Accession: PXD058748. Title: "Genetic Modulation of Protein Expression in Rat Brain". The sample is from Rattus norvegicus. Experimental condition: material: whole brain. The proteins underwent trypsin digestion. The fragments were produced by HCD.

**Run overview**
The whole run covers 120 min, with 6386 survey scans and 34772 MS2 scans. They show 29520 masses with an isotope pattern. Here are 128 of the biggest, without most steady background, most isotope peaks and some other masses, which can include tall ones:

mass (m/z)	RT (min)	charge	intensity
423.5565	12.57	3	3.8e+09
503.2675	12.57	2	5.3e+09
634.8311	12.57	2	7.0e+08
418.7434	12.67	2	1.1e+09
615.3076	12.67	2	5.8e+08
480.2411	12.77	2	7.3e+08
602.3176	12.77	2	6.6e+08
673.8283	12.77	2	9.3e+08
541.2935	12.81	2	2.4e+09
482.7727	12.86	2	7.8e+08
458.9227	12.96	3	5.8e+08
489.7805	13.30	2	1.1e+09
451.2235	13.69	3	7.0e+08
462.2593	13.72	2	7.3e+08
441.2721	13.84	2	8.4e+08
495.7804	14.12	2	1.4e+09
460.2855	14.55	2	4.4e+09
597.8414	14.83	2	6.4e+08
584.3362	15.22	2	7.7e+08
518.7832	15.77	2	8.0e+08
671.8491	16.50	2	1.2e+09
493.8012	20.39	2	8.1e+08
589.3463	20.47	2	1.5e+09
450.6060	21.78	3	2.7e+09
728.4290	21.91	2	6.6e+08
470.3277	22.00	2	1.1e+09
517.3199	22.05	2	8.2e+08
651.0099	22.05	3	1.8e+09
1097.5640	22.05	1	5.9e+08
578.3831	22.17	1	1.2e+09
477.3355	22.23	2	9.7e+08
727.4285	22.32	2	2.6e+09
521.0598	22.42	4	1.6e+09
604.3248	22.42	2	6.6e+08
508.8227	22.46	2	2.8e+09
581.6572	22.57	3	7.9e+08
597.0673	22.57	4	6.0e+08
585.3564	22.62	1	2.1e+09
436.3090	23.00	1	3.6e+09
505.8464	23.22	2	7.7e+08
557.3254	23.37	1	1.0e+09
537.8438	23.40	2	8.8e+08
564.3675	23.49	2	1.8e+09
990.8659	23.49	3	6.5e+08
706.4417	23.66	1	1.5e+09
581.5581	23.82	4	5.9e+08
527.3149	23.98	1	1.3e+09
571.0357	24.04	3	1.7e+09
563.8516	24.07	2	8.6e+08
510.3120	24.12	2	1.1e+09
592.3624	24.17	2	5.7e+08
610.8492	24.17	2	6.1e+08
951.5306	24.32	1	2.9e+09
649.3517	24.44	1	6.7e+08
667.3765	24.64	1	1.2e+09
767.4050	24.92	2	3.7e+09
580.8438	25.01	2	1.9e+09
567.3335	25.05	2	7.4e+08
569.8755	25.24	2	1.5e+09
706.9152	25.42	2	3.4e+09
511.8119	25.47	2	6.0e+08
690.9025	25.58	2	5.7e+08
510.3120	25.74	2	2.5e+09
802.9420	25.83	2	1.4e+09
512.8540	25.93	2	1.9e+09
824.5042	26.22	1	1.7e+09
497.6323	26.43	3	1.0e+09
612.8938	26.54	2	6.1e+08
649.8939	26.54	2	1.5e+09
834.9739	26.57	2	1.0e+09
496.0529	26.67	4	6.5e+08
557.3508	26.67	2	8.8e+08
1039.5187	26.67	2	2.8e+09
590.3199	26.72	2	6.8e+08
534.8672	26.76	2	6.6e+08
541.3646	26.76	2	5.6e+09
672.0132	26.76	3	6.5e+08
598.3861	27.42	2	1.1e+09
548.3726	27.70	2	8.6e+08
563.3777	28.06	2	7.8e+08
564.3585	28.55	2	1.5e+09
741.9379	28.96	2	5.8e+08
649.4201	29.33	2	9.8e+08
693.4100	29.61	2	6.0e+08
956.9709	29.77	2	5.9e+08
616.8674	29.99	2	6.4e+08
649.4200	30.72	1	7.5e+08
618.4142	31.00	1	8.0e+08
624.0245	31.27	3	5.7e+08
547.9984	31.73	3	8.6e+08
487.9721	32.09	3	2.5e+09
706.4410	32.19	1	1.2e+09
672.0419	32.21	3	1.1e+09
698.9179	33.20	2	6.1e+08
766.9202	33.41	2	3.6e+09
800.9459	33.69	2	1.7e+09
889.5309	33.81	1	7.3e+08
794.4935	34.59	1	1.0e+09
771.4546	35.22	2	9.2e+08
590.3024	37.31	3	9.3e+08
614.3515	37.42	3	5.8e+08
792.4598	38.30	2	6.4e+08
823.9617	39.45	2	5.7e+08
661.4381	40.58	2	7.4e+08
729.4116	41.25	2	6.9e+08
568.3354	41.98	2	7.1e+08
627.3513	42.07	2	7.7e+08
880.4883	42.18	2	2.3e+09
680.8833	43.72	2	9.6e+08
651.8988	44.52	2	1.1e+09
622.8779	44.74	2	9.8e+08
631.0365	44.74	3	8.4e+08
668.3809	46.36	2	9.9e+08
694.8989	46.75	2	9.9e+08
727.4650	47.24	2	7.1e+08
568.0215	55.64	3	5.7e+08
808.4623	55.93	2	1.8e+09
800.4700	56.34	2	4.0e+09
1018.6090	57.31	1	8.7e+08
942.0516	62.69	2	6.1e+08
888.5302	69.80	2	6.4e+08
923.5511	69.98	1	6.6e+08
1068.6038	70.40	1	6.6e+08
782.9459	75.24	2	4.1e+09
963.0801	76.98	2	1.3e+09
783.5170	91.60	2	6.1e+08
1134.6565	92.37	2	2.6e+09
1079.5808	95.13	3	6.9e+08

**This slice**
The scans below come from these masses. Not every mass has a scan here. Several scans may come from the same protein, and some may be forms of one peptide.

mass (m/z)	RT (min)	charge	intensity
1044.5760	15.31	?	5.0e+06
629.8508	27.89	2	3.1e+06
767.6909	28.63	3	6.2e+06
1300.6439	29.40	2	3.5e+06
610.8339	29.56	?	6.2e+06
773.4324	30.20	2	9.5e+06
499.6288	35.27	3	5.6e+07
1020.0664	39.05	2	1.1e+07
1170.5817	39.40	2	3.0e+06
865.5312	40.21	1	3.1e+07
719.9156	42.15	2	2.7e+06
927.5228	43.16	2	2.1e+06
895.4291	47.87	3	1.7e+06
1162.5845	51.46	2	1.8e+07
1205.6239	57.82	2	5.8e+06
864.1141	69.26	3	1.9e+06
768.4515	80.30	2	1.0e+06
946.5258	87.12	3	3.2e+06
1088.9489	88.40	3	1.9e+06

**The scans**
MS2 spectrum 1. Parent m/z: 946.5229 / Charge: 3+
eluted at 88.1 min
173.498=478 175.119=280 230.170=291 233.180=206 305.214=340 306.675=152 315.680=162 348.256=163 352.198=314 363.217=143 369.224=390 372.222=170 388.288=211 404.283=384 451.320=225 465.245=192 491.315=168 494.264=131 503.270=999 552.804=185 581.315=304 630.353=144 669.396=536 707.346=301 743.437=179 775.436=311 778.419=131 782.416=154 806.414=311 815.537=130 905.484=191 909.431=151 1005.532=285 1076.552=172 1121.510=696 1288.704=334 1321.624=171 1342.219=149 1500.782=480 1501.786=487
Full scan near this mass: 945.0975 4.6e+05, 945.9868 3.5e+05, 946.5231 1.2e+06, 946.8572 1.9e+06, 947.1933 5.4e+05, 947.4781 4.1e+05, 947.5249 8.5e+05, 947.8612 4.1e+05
Peak labels:
* 175.119 = y1 +R
* 369.224 = y3 +PP
* 782.416 = y7
* 1076.552 = y9 +FF
* 1288.704 = y11 +IV
* 1500.782 = y13 +PD
* 465.245 = b1 +(tmtpro)-C(cam)
* 707.346 = b3 +QN
* 806.414 = b4 +V
* 905.484 = b5 +V
* 669.396 = b6++ +K(tmtpro)
* 775.436 = b8++ +PD
* 352.198 = y3-NH3
* 778.419 = a4
* 305.214 = cleaved tag
* 1501.786 = y13 M+1
Suggested sequence: (tmtpro)-C(cam)QNVVK(tmtpro)PDIVFFGENLPPR
Estimated probability: 0.99

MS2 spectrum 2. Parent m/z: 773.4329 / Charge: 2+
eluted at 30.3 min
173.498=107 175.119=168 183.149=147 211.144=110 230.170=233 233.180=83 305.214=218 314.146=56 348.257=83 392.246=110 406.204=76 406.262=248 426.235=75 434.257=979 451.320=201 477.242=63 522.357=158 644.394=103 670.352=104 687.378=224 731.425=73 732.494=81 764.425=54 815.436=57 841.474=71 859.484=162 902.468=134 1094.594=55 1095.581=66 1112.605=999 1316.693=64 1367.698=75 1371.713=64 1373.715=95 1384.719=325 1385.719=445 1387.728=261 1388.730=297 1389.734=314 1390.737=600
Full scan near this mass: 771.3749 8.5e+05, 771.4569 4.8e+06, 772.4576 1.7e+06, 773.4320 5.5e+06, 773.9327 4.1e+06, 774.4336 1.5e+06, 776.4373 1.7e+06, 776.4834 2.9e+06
Peak labels:
* 175.119 = y1 +R
* 406.204 = y4 +SGS
* 477.242 = y5 +A
* 687.378 = y7 +PL
* 815.436 = y8 +Q
* 902.468 = y9 +S
* 1112.605 = y11 +PL
* 434.257 = b1 +(tmtpro)-E
* 644.394 = b3 +PL
* 731.425 = b4 +S
* 859.484 = b5 +Q
* 670.352 = y7-NH3
* 1094.594 = y11-H2O
* 1095.581 = y11-NH3
* 841.474 = b5-H2O
* 406.262 = a1
* 764.425 = precursor-H2O++
* 183.149 = int(PL-CO)
* 211.144 = int(PL)
* 426.235 = int(PLSQ)
* 305.214 = cleaved tag
Suggested sequence: (tmtpro)-EPLSQPLASGSR
Estimated probability: 0.99

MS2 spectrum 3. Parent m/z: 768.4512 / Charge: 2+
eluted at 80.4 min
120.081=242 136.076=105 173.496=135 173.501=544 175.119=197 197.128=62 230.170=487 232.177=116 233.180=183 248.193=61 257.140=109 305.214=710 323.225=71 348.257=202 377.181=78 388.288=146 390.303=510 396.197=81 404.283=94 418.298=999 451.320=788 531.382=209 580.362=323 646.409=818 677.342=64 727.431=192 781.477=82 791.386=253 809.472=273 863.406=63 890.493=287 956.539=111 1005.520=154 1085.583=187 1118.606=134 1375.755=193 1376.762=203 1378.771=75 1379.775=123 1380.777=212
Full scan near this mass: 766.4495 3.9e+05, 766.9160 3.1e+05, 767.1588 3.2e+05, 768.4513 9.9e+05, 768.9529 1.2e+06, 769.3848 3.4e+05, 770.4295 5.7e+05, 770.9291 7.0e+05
Peak labels:
* 451.320 = y1 +K(tmtpro)
* 580.362 = y2 +E
* 727.431 = y3 +F
* 890.493 = y4 +Y
* 1005.520 = y5 +D
* 1118.606 = y6 +I
* 418.298 = b1 +(tmtpro)-I
* 531.382 = b2 +I
* 646.409 = b3 +D
* 809.472 = b4 +Y
* 956.539 = b5 +F
* 1085.583 = b6 +E
* 390.303 = a1
* 781.477 = a4
* 120.081 = immonium F
* 136.076 = immonium Y
* 305.214 = cleaved tag
Suggested sequence: (tmtpro)-IIDYFEK(tmtpro)
Estimated probability: 0.85
Could also be: (tmtpro)-LIDYFEK(tmtpro) (0.15)
Leucine and isoleucine cannot be told apart here.

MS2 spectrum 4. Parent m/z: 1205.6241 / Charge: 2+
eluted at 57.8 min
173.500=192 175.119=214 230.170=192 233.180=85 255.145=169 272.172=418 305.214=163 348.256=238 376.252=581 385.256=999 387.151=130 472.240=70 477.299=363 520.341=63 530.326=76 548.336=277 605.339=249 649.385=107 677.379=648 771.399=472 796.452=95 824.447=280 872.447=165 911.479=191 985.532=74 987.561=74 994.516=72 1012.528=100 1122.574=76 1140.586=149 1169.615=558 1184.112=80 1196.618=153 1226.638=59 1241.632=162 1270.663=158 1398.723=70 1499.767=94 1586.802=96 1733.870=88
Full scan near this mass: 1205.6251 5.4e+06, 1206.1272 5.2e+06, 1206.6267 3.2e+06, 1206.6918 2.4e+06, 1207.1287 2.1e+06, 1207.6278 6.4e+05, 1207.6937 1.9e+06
Peak labels:
* 175.119 = y1 +R
* 272.172 = y2 +P
* 385.256 = y3 +I
* 771.399 = y7
* 872.447 = y8 +T
* 985.532 = y9 +L
* 1169.615 = y11 +PS
* 1270.663 = y12 +T
* 1398.723 = y13 +Q
* 1499.767 = y14 +T
* 1586.802 = y15 +S
* 1733.870 = y16 +F
* 376.252 = b1 +(tmtpro)-A
* 477.299 = b2 +T
* 548.336 = b3 +A
* 677.379 = b4 +E
* 824.447 = b5 +F
* 911.479 = b6 +S
* 1012.528 = b7 +T
* 1140.586 = b8 +Q
* 1241.632 = b9 +T
* 255.145 = y2-NH3
* 530.326 = b3-H2O
* 994.516 = b7-H2O
* 1122.574 = b8-H2O
* 348.256 = a1
* 520.341 = a3
* 649.385 = a4
* 796.452 = a5
* 1196.618 = precursor-H2O++
* 387.151 = int(PSSD)
* 305.214 = cleaved tag
Suggested sequence: (tmtpro)-ATAEFSTQTPSLTPSSDIPR
Estimated probability: 0.99

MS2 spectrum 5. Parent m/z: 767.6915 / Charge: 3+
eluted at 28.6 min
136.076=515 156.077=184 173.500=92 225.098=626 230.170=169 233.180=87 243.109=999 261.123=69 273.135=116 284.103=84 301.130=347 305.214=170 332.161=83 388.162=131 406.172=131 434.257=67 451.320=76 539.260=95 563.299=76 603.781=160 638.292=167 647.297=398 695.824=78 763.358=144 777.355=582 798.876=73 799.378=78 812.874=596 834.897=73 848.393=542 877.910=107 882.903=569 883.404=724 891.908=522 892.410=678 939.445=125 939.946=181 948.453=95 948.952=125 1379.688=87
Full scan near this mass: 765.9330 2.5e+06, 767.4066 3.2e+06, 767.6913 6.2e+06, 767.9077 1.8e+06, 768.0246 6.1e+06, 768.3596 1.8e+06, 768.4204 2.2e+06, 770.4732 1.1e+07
Peak labels:
* 243.109 = y2 +HS
* 406.172 = y3 +Y
* 434.257 = b1 +(tmtpro)-E
* 563.299 = b2 +E
* 539.260 = b6++
* 603.781 = b7++ +E
* 647.297 = b8++ +S
* 695.824 = b9++ +P
* 777.355 = b10++ +Y
* 812.874 = b11++ +A
* 848.393 = b12++ +A
* 891.908 = b13++ +S
* 225.098 = y2-H2O
* 388.162 = y3-H2O
* 638.292 = b8-H2O++
* 882.903 = b13-H2O++
* 939.445 = b14-H2O++
* 261.123 = int(PY)
* 273.135 = int(YH-CO)
* 301.130 = int(YH)
* 332.161 = int(PYA)
* 136.076 = immonium Y
* 305.214 = cleaved tag
* 883.404 = b13-H2O++ M+1
* 892.410 = b13++ M+1
* 939.946 = b14-H2O++ M+1
Suggested sequence: (tmtpro)-EENRDEESPYAASLYHS
Estimated probability: 0.99

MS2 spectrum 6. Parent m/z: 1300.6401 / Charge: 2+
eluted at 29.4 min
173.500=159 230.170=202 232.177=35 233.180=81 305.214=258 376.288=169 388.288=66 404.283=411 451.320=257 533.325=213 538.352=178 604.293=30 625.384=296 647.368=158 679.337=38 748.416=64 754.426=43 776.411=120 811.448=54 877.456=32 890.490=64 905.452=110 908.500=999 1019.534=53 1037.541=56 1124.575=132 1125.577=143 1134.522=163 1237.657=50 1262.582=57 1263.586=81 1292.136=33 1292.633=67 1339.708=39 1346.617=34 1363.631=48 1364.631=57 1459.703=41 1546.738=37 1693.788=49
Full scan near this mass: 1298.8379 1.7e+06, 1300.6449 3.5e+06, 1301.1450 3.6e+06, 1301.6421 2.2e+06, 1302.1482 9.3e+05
Peak labels:
* 451.320 = y1 +K(tmtpro)
* 538.352 = y2 +S
* 625.384 = y3 +S
* 754.426 = y4 +E
* 811.448 = y5 +G
* 908.500 = y6 +P
* 1037.541 = y7 +E
* 1124.575 = y8 +S
* 1237.657 = y9 +L
* 404.283 = b1 +(tmtpro)-V
* 533.325 = b2 +E
* 647.368 = b3 +N
* 776.411 = b4 +E
* 905.452 = b5 +E
* 1134.522 = b7 +ND
* 1262.582 = b8 +Q
* 1363.631 = b9 +T
* 890.490 = y6-H2O
* 1019.534 = y7-H2O
* 376.288 = a1
* 748.416 = a4
* 877.456 = a5
* 1292.136 = precursor-NH3++
* 305.214 = cleaved tag
* 1125.577 = y8 M+1
* 1263.586 = b8 M+1
* 1292.633 = precursor-NH3++ M+1
* 1364.631 = b9 M+1
Suggested sequence: (tmtpro)-VENEENDQTLSEPGESSK(tmtpro)
Estimated probability: 0.99

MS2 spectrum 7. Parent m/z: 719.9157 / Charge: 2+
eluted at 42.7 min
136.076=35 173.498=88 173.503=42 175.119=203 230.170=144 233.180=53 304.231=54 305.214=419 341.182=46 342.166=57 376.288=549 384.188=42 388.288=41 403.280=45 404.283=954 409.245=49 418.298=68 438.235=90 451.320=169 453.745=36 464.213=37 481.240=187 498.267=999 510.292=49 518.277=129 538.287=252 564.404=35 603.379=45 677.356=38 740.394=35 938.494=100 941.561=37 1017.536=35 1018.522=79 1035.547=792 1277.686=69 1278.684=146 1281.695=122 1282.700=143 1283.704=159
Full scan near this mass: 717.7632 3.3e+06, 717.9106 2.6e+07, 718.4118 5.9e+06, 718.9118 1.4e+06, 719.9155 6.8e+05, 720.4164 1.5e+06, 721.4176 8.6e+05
Peak labels:
* 175.119 = y1 +R
* 498.267 = y4 +PPE
* 740.394 = y6 +LE
* 938.494 = y8 +PT
* 1035.547 = y9 +P
* 518.277 = y9++
* 404.283 = b1 +(tmtpro)-V
* 941.561 = b6
* 384.188 = y3-NH3
* 481.240 = y4-NH3
* 1017.536 = y9-H2O
* 1018.522 = y9-NH3
* 376.288 = a1
* 409.245 = int(PPTL)
* 538.287 = int(PPTLE)
* 305.214 = cleaved tag
Suggested sequence: (tmtpro)-VPPTLEPPER
Estimated probability: 0.99

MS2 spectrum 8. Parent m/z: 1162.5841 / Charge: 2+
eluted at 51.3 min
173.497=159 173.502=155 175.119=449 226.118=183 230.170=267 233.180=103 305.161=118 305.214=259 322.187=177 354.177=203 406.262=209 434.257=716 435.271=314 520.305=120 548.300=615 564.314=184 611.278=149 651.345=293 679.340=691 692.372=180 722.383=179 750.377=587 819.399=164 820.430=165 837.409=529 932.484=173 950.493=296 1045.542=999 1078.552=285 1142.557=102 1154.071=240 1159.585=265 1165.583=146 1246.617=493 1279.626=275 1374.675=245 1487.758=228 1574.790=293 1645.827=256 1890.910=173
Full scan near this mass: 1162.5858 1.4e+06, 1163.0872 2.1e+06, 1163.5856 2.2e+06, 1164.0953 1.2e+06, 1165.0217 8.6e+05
Peak labels:
* 175.119 = y1 +R
* 322.187 = y2 +F
* 435.271 = y3 +L
* 564.314 = y4 +E
* 692.372 = y5 +Q
* 820.430 = y6 +Q
* 1045.542 = y8 +PQ
* 1159.585 = y9 +N
* 1246.617 = y10 +S
* 1374.675 = y11 +Q
* 1487.758 = y12 +L
* 1574.790 = y13 +S
* 1645.827 = y14 +A
* 1890.910 = y16 +NM
* 434.257 = b1 +(tmtpro)-E
* 548.300 = b2 +N
* 679.340 = b3 +M
* 750.377 = b4 +A
* 837.409 = b5 +S
* 950.493 = b6 +L
* 1078.552 = b7 +Q
* 1165.583 = b8 +S
* 1279.626 = b9 +N
* 305.161 = y2-NH3
* 1142.557 = y9-NH3
* 819.399 = b5-H2O
* 932.484 = b6-H2O
* 406.262 = a1
* 520.305 = a2
* 651.345 = a3
* 722.383 = a4
* 1154.071 = precursor-NH3++
* 226.118 = int(PQ)
* 354.177 = int(PQQ)
* 611.278 = int(PQQQE)
* 305.214 = cleaved tag
Suggested sequence: (tmtpro)-ENMASLQSNPQQQELFR
Estimated probability: 0.99

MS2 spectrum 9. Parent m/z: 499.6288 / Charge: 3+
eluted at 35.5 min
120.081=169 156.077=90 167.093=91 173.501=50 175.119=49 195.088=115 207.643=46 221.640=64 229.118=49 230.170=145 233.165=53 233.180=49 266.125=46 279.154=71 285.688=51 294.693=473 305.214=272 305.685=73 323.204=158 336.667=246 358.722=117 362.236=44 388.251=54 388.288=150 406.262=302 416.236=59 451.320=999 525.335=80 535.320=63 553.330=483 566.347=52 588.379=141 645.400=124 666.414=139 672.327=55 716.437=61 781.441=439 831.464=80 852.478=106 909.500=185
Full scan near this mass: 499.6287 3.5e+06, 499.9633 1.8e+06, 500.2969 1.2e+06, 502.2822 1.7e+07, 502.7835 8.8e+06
Peak labels:
* 451.320 = y1 +K(tmtpro)
* 588.379 = y2 +H
* 294.693 = y2++
* 645.400 = y3 +G
* 323.204 = y3++
* 716.437 = y4 +A
* 358.722 = y4++
* 831.464 = y5 +D
* 416.236 = y5++
* 406.262 = b1 +(tmtpro)-T
* 553.330 = b2 +F
* 666.414 = b3 +L
* 781.441 = b4 +D
* 852.478 = b5 +A
* 909.500 = b6 +G
* 535.320 = b2-H2O
* 525.335 = a2
* 167.093 = int(GH-CO)
* 195.088 = int(GH)
* 229.118 = int(LD)
* 266.125 = int(AGH)
* 120.081 = immonium F
* 305.214 = cleaved tag
Suggested sequence: (tmtpro)-TFLDAGHK(tmtpro)
Estimated probability: 0.99

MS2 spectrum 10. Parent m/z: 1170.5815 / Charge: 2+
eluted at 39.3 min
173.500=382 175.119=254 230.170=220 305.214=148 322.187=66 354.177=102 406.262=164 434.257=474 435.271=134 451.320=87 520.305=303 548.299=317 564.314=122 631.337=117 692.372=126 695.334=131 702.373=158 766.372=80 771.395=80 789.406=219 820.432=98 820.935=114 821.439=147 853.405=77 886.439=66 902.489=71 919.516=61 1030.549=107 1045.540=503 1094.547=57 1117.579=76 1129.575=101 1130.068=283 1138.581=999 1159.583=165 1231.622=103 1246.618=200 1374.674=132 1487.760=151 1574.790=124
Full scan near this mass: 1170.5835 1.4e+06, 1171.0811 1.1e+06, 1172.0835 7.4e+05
Against scan 8, the neutral mass is about 15.99 Da heavier. Recurring here: that scan's y5, y6, y8, y9, y10, y11, y12 and y13. Moved by the same mass: scan 8's b3 to 695.334, b4 to 766.372, b5 to 853.405, b7 to 1094.547.
Peak labels:
* 175.119 = y1 +R
* 322.187 = y2 +F
* 435.271 = y3 +L
* 564.314 = y4 +E
* 692.372 = y5 +Q
* 820.432 = y6 +Q
* 1045.540 = y8 +PQ
* 1159.583 = y9 +N
* 1246.618 = y10 +S
* 1374.674 = y11 +Q
* 1487.760 = y12 +L
* 1574.790 = y13 +S
* 434.257 = b1 +(tmtpro)-E
* 548.299 = b2 +N
* 695.334 = b3 +M(ox)
* 766.372 = b4 +A
* 853.405 = b5 +S
* 1094.547 = b7 +LQ
* 631.337 = b3-CH4SO
* 702.373 = b4-CH4SO
* 789.406 = b5-CH4SO
* 902.489 = b6-CH4SO
* 1030.549 = b7-CH4SO
* 1117.579 = b8-CH4SO
* 1231.622 = b9-CH4SO
* 406.262 = a1
* 520.305 = a2
* 1138.581 = precursor-CH4SO++
* 354.177 = int(PQQ)
* 305.214 = cleaved tag
Suggested sequence: (tmtpro)-ENM(ox)ASLQSNPQQQELFR
Estimated probability: 0.99

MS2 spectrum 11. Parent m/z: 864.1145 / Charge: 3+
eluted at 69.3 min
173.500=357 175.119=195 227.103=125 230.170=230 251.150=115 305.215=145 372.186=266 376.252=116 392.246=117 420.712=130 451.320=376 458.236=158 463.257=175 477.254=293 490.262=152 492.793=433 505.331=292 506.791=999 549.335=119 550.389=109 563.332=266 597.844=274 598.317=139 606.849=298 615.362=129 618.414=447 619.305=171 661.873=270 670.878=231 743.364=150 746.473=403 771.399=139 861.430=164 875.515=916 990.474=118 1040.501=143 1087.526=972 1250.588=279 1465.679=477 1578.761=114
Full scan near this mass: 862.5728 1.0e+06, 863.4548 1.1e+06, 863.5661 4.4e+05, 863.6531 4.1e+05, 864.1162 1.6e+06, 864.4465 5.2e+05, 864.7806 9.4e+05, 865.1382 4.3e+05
Peak labels:
* 175.119 = y1 +R
* 490.262 = y4 +EVS
* 619.305 = y5 +E
* 861.430 = y7 +IE
* 990.474 = y8 +E
* 1087.526 = y9 +P
* 1250.588 = y10 +Y
* 1465.679 = y12 +SQ
* 1578.761 = y13 +L
* 392.246 = b1 +(tmtpro)-S
* 505.331 = b2 +L
* 618.414 = b3 +L
* 746.473 = b4 +Q
* 875.515 = b5 +E
* 506.791 = b6++ +H
* 563.332 = b7++ +L
* 606.849 = b8++ +S
* 670.878 = b9++ +Q
* 597.844 = b8-H2O++
* 661.873 = b9-H2O++
* 227.103 = int(PE)
* 251.150 = int(HL)
* 305.215 = cleaved tag
Suggested sequence: (tmtpro)-SLLQEHLSQYPEIEEEVSR
Estimated probability: 0.99
Likely also present: (tmtpro)-EHGDPLIEELNPGDALEPEGR (3+), giving y4 458.236, b4 743.364, y7 771.399, y10 1040.501

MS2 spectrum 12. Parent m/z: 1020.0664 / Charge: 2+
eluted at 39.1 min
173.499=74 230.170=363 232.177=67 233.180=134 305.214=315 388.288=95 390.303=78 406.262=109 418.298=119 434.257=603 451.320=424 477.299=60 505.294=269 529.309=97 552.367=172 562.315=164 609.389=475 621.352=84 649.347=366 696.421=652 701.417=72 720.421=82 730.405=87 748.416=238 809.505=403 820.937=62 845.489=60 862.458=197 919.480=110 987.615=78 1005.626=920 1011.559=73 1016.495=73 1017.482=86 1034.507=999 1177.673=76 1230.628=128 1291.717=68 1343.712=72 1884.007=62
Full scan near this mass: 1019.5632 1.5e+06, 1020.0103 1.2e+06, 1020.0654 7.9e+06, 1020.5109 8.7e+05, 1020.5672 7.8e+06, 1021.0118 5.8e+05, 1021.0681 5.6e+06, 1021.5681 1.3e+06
Peak labels:
* 451.320 = y1 +K(tmtpro)
* 552.367 = y2 +T
* 609.389 = y3 +G
* 696.421 = y4 +S
* 809.505 = y5 +L
* 1005.626 = y7 +PV
* 1177.673 = y9 +GD
* 1291.717 = y10 +N
* 434.257 = b1 +(tmtpro)-E
* 505.294 = b2 +A
* 562.315 = b3 +G
* 649.347 = b4 +S
* 748.416 = b5 +V
* 862.458 = b6 +N
* 919.480 = b7 +G
* 1034.507 = b8 +D
* 1230.628 = b10 +PV
* 1343.712 = b11 +L
* 987.615 = y7-H2O
* 730.405 = b5-H2O
* 1016.495 = b8-H2O
* 1017.482 = b8-NH3
* 406.262 = a1
* 477.299 = a2
* 621.352 = a4
* 720.421 = a5
* 1011.559 = precursor-NH3++
* 305.214 = cleaved tag
Suggested sequence: (tmtpro)-EAGSVNGDPVLSGTK(tmtpro)
Estimated probability: 0.99

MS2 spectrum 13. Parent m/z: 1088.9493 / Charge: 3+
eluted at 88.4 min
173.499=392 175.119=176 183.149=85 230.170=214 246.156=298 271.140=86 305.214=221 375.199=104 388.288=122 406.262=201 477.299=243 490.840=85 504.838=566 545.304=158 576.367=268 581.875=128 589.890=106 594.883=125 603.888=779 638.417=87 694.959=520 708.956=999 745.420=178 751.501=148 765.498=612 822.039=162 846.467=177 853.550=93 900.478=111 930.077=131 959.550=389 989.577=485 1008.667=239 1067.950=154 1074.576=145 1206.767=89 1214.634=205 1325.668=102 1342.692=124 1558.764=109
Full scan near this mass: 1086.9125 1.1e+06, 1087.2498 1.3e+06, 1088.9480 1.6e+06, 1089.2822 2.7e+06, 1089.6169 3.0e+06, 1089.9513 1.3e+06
Peak labels:
* 175.119 = y1 +R
* 246.156 = y2 +A
* 375.199 = y3 +E
* 545.304 = y5 +AV
* 745.420 = y7 +SL
* 846.467 = y8 +T
* 959.550 = y9 +L
* 1074.576 = y10 +D
* 406.262 = b1 +(tmtpro)-T
* 477.299 = b2 +A
* 576.367 = b3 +V
* 1008.667 = b4 +K(tmtpro)
* 504.838 = b4++
* 1206.767 = b6 +PT
* 603.888 = b6++
* 708.956 = b8++ +PI
* 765.498 = b9++ +I
* 822.039 = b10++ +L
* 930.077 = b12++ +TD
* 1214.634 = y12-CH4SO
* 1342.692 = y13-CH4SO
* 1558.764 = y15-CH4SO
* 594.883 = b6-H2O++
* 305.214 = cleaved tag
Suggested sequence: (tmtpro)-TAVK(tmtpro)PTPIILTDQGM(ox)DLTSLAVEAR
Estimated probability: 0.99

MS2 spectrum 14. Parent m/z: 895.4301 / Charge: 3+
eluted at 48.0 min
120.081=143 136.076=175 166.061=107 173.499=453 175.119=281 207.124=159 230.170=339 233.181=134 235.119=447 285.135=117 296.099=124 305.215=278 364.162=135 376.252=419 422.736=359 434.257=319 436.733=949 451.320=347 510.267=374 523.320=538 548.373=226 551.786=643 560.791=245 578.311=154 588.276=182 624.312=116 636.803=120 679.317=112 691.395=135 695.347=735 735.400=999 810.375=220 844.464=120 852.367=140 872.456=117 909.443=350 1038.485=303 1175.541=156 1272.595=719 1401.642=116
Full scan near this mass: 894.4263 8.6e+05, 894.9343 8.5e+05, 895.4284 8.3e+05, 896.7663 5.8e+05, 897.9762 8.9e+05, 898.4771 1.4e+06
Peak labels:
* 175.119 = y1 +R
* 624.312 = y5
* 695.347 = y6 +A
* 810.375 = y7 +D
* 909.443 = y8 +V
* 1038.485 = y9 +E
* 1175.541 = y10 +H
* 588.276 = y10++
* 1272.595 = y11 +P
* 636.803 = y11++
* 1401.642 = y12 +E
* 376.252 = b1 +(tmtpro)-A
* 523.320 = b2 +F
* 735.400 = b4 +PD
* 872.456 = b5 +H
* 436.733 = b5++
* 510.267 = b6++ +F
* 560.791 = b7++ +T
* 551.786 = b7-H2O++
* 844.464 = a5
* 207.124 = int(PH-CO)
* 235.119 = int(PH)
* 285.135 = int(HF)
* 364.162 = int(EPH)
* 120.081 = immonium F
* 136.076 = immonium Y
* 305.215 = cleaved tag
Suggested sequence: (tmtpro)-AFPDHFTYEPHEVDATQGYR
Estimated probability: 0.99

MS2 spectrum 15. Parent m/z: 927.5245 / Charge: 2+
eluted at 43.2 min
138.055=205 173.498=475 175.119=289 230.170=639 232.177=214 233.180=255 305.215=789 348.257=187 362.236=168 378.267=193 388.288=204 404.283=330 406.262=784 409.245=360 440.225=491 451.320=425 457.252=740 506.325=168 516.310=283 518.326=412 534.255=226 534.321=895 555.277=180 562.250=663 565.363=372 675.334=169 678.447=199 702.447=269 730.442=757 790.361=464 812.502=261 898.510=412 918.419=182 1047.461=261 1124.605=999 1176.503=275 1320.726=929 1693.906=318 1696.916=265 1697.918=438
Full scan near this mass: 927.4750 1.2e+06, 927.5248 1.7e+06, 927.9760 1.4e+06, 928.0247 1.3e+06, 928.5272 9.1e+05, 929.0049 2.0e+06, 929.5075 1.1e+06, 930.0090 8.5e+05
Peak labels:
* 175.119 = y1 +R
* 457.252 = y4 +PGQ
* 898.510 = y8
* 1124.605 = y10 +PE
* 1320.726 = y12 +PV
* 406.262 = b1 +(tmtpro)-T
* 534.321 = b2 +Q
* 730.442 = b4 +PV
* 440.225 = y4-NH3
* 516.310 = b2-H2O
* 378.267 = a1
* 506.325 = a2
* 702.447 = a4
* 555.277 = int(PESQL)
* 305.215 = cleaved tag
Suggested sequence: (tmtpro)-TQPVPESQLLPGQR
Estimated probability: 0.90

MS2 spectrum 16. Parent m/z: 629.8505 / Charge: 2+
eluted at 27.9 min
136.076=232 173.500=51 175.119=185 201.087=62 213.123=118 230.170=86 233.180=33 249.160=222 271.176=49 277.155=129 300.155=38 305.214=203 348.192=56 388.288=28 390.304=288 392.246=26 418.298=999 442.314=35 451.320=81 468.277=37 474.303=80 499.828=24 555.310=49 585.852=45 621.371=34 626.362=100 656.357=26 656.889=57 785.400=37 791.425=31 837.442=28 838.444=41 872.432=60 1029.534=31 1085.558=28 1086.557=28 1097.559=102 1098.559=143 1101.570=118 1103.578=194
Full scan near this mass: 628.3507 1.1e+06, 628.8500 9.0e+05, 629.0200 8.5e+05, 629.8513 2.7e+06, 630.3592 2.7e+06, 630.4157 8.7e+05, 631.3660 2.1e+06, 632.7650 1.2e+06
Peak labels:
* 175.119 = y1 +R
* 474.303 = y4 +SVL
* 791.425 = y7 +TSE
* 468.277 = b1 +(tmtpro)-Y
* 656.357 = b3 +TS
* 785.400 = b4 +E
* 872.432 = b5 +S
* 271.176 = y2-NH3
* 136.076 = immonium Y
* 305.214 = cleaved tag
Suggested sequence: (tmtpro)-YTSESVLR
Estimated probability: 0.98

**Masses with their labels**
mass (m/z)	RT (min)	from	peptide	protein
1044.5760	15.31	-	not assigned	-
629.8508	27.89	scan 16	(tmtpro)-YTSESVLR	Rbm45
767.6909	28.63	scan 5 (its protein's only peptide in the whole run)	(tmtpro)-EENRDEESPYAASLYHS	Lysmd2 (rests on one peptide)
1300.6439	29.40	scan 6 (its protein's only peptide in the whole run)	(tmtpro)-VENEENDQTLSEPGESSK(tmtpro)	Sfr1 (rests on one peptide)
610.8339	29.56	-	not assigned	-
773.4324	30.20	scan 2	(tmtpro)-EPLSQPLASGSR	Cacna1b
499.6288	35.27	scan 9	(tmtpro)-TFLDAGHK(tmtpro)	Pdia3
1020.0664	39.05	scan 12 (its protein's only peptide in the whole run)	(tmtpro)-EAGSVNGDPVLSGTK(tmtpro)	Custos (rests on one peptide)
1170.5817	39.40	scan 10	(tmtpro)-ENM(ox)ASLQSNPQQQELFR	Acadvl
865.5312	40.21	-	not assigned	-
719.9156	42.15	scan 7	(tmtpro)-VPPTLEPPER	Cacna1b
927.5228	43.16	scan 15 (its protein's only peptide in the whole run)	(tmtpro)-TQPVPESQLLPGQR	Lyn (rests on one peptide)
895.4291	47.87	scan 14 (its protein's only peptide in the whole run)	(tmtpro)-AFPDHFTYEPHEVDATQGYR	Gys1 (rests on one peptide)
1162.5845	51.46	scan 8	(tmtpro)-ENMASLQSNPQQQELFR	Acadvl
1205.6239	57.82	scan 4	(tmtpro)-ATAEFSTQTPSLTPSSDIPR	Bsn
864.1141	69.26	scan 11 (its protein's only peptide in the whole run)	(tmtpro)-SLLQEHLSQYPEIEEEVSR	Ndufaf4 (rests on one peptide)
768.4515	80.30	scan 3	(tmtpro)-IIDYFEK(tmtpro)	Abcc4 (or a close relative)
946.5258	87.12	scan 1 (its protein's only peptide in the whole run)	(tmtpro)-C(cam)QNVVK(tmtpro)PDIVFFGENLPPR	Sirt2 (rests on one peptide)
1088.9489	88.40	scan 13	(tmtpro)-TAVK(tmtpro)PTPIILTDQGM(ox)DLTSLAVEAR	Bsn

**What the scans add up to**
- Scans 2 and 7: 2 peptides of Voltage-dependent N-type calcium channel subunit alpha-1B (Cacna1b, Q02294). These scans cover residues 990-999 and 2239-2250 of its 2336 residues.
- Scans 4 and 13: 2 peptides of Protein bassoon (Bsn, O88778). These scans cover residues 1493-1512 and 1661-1685 of its 3938 residues.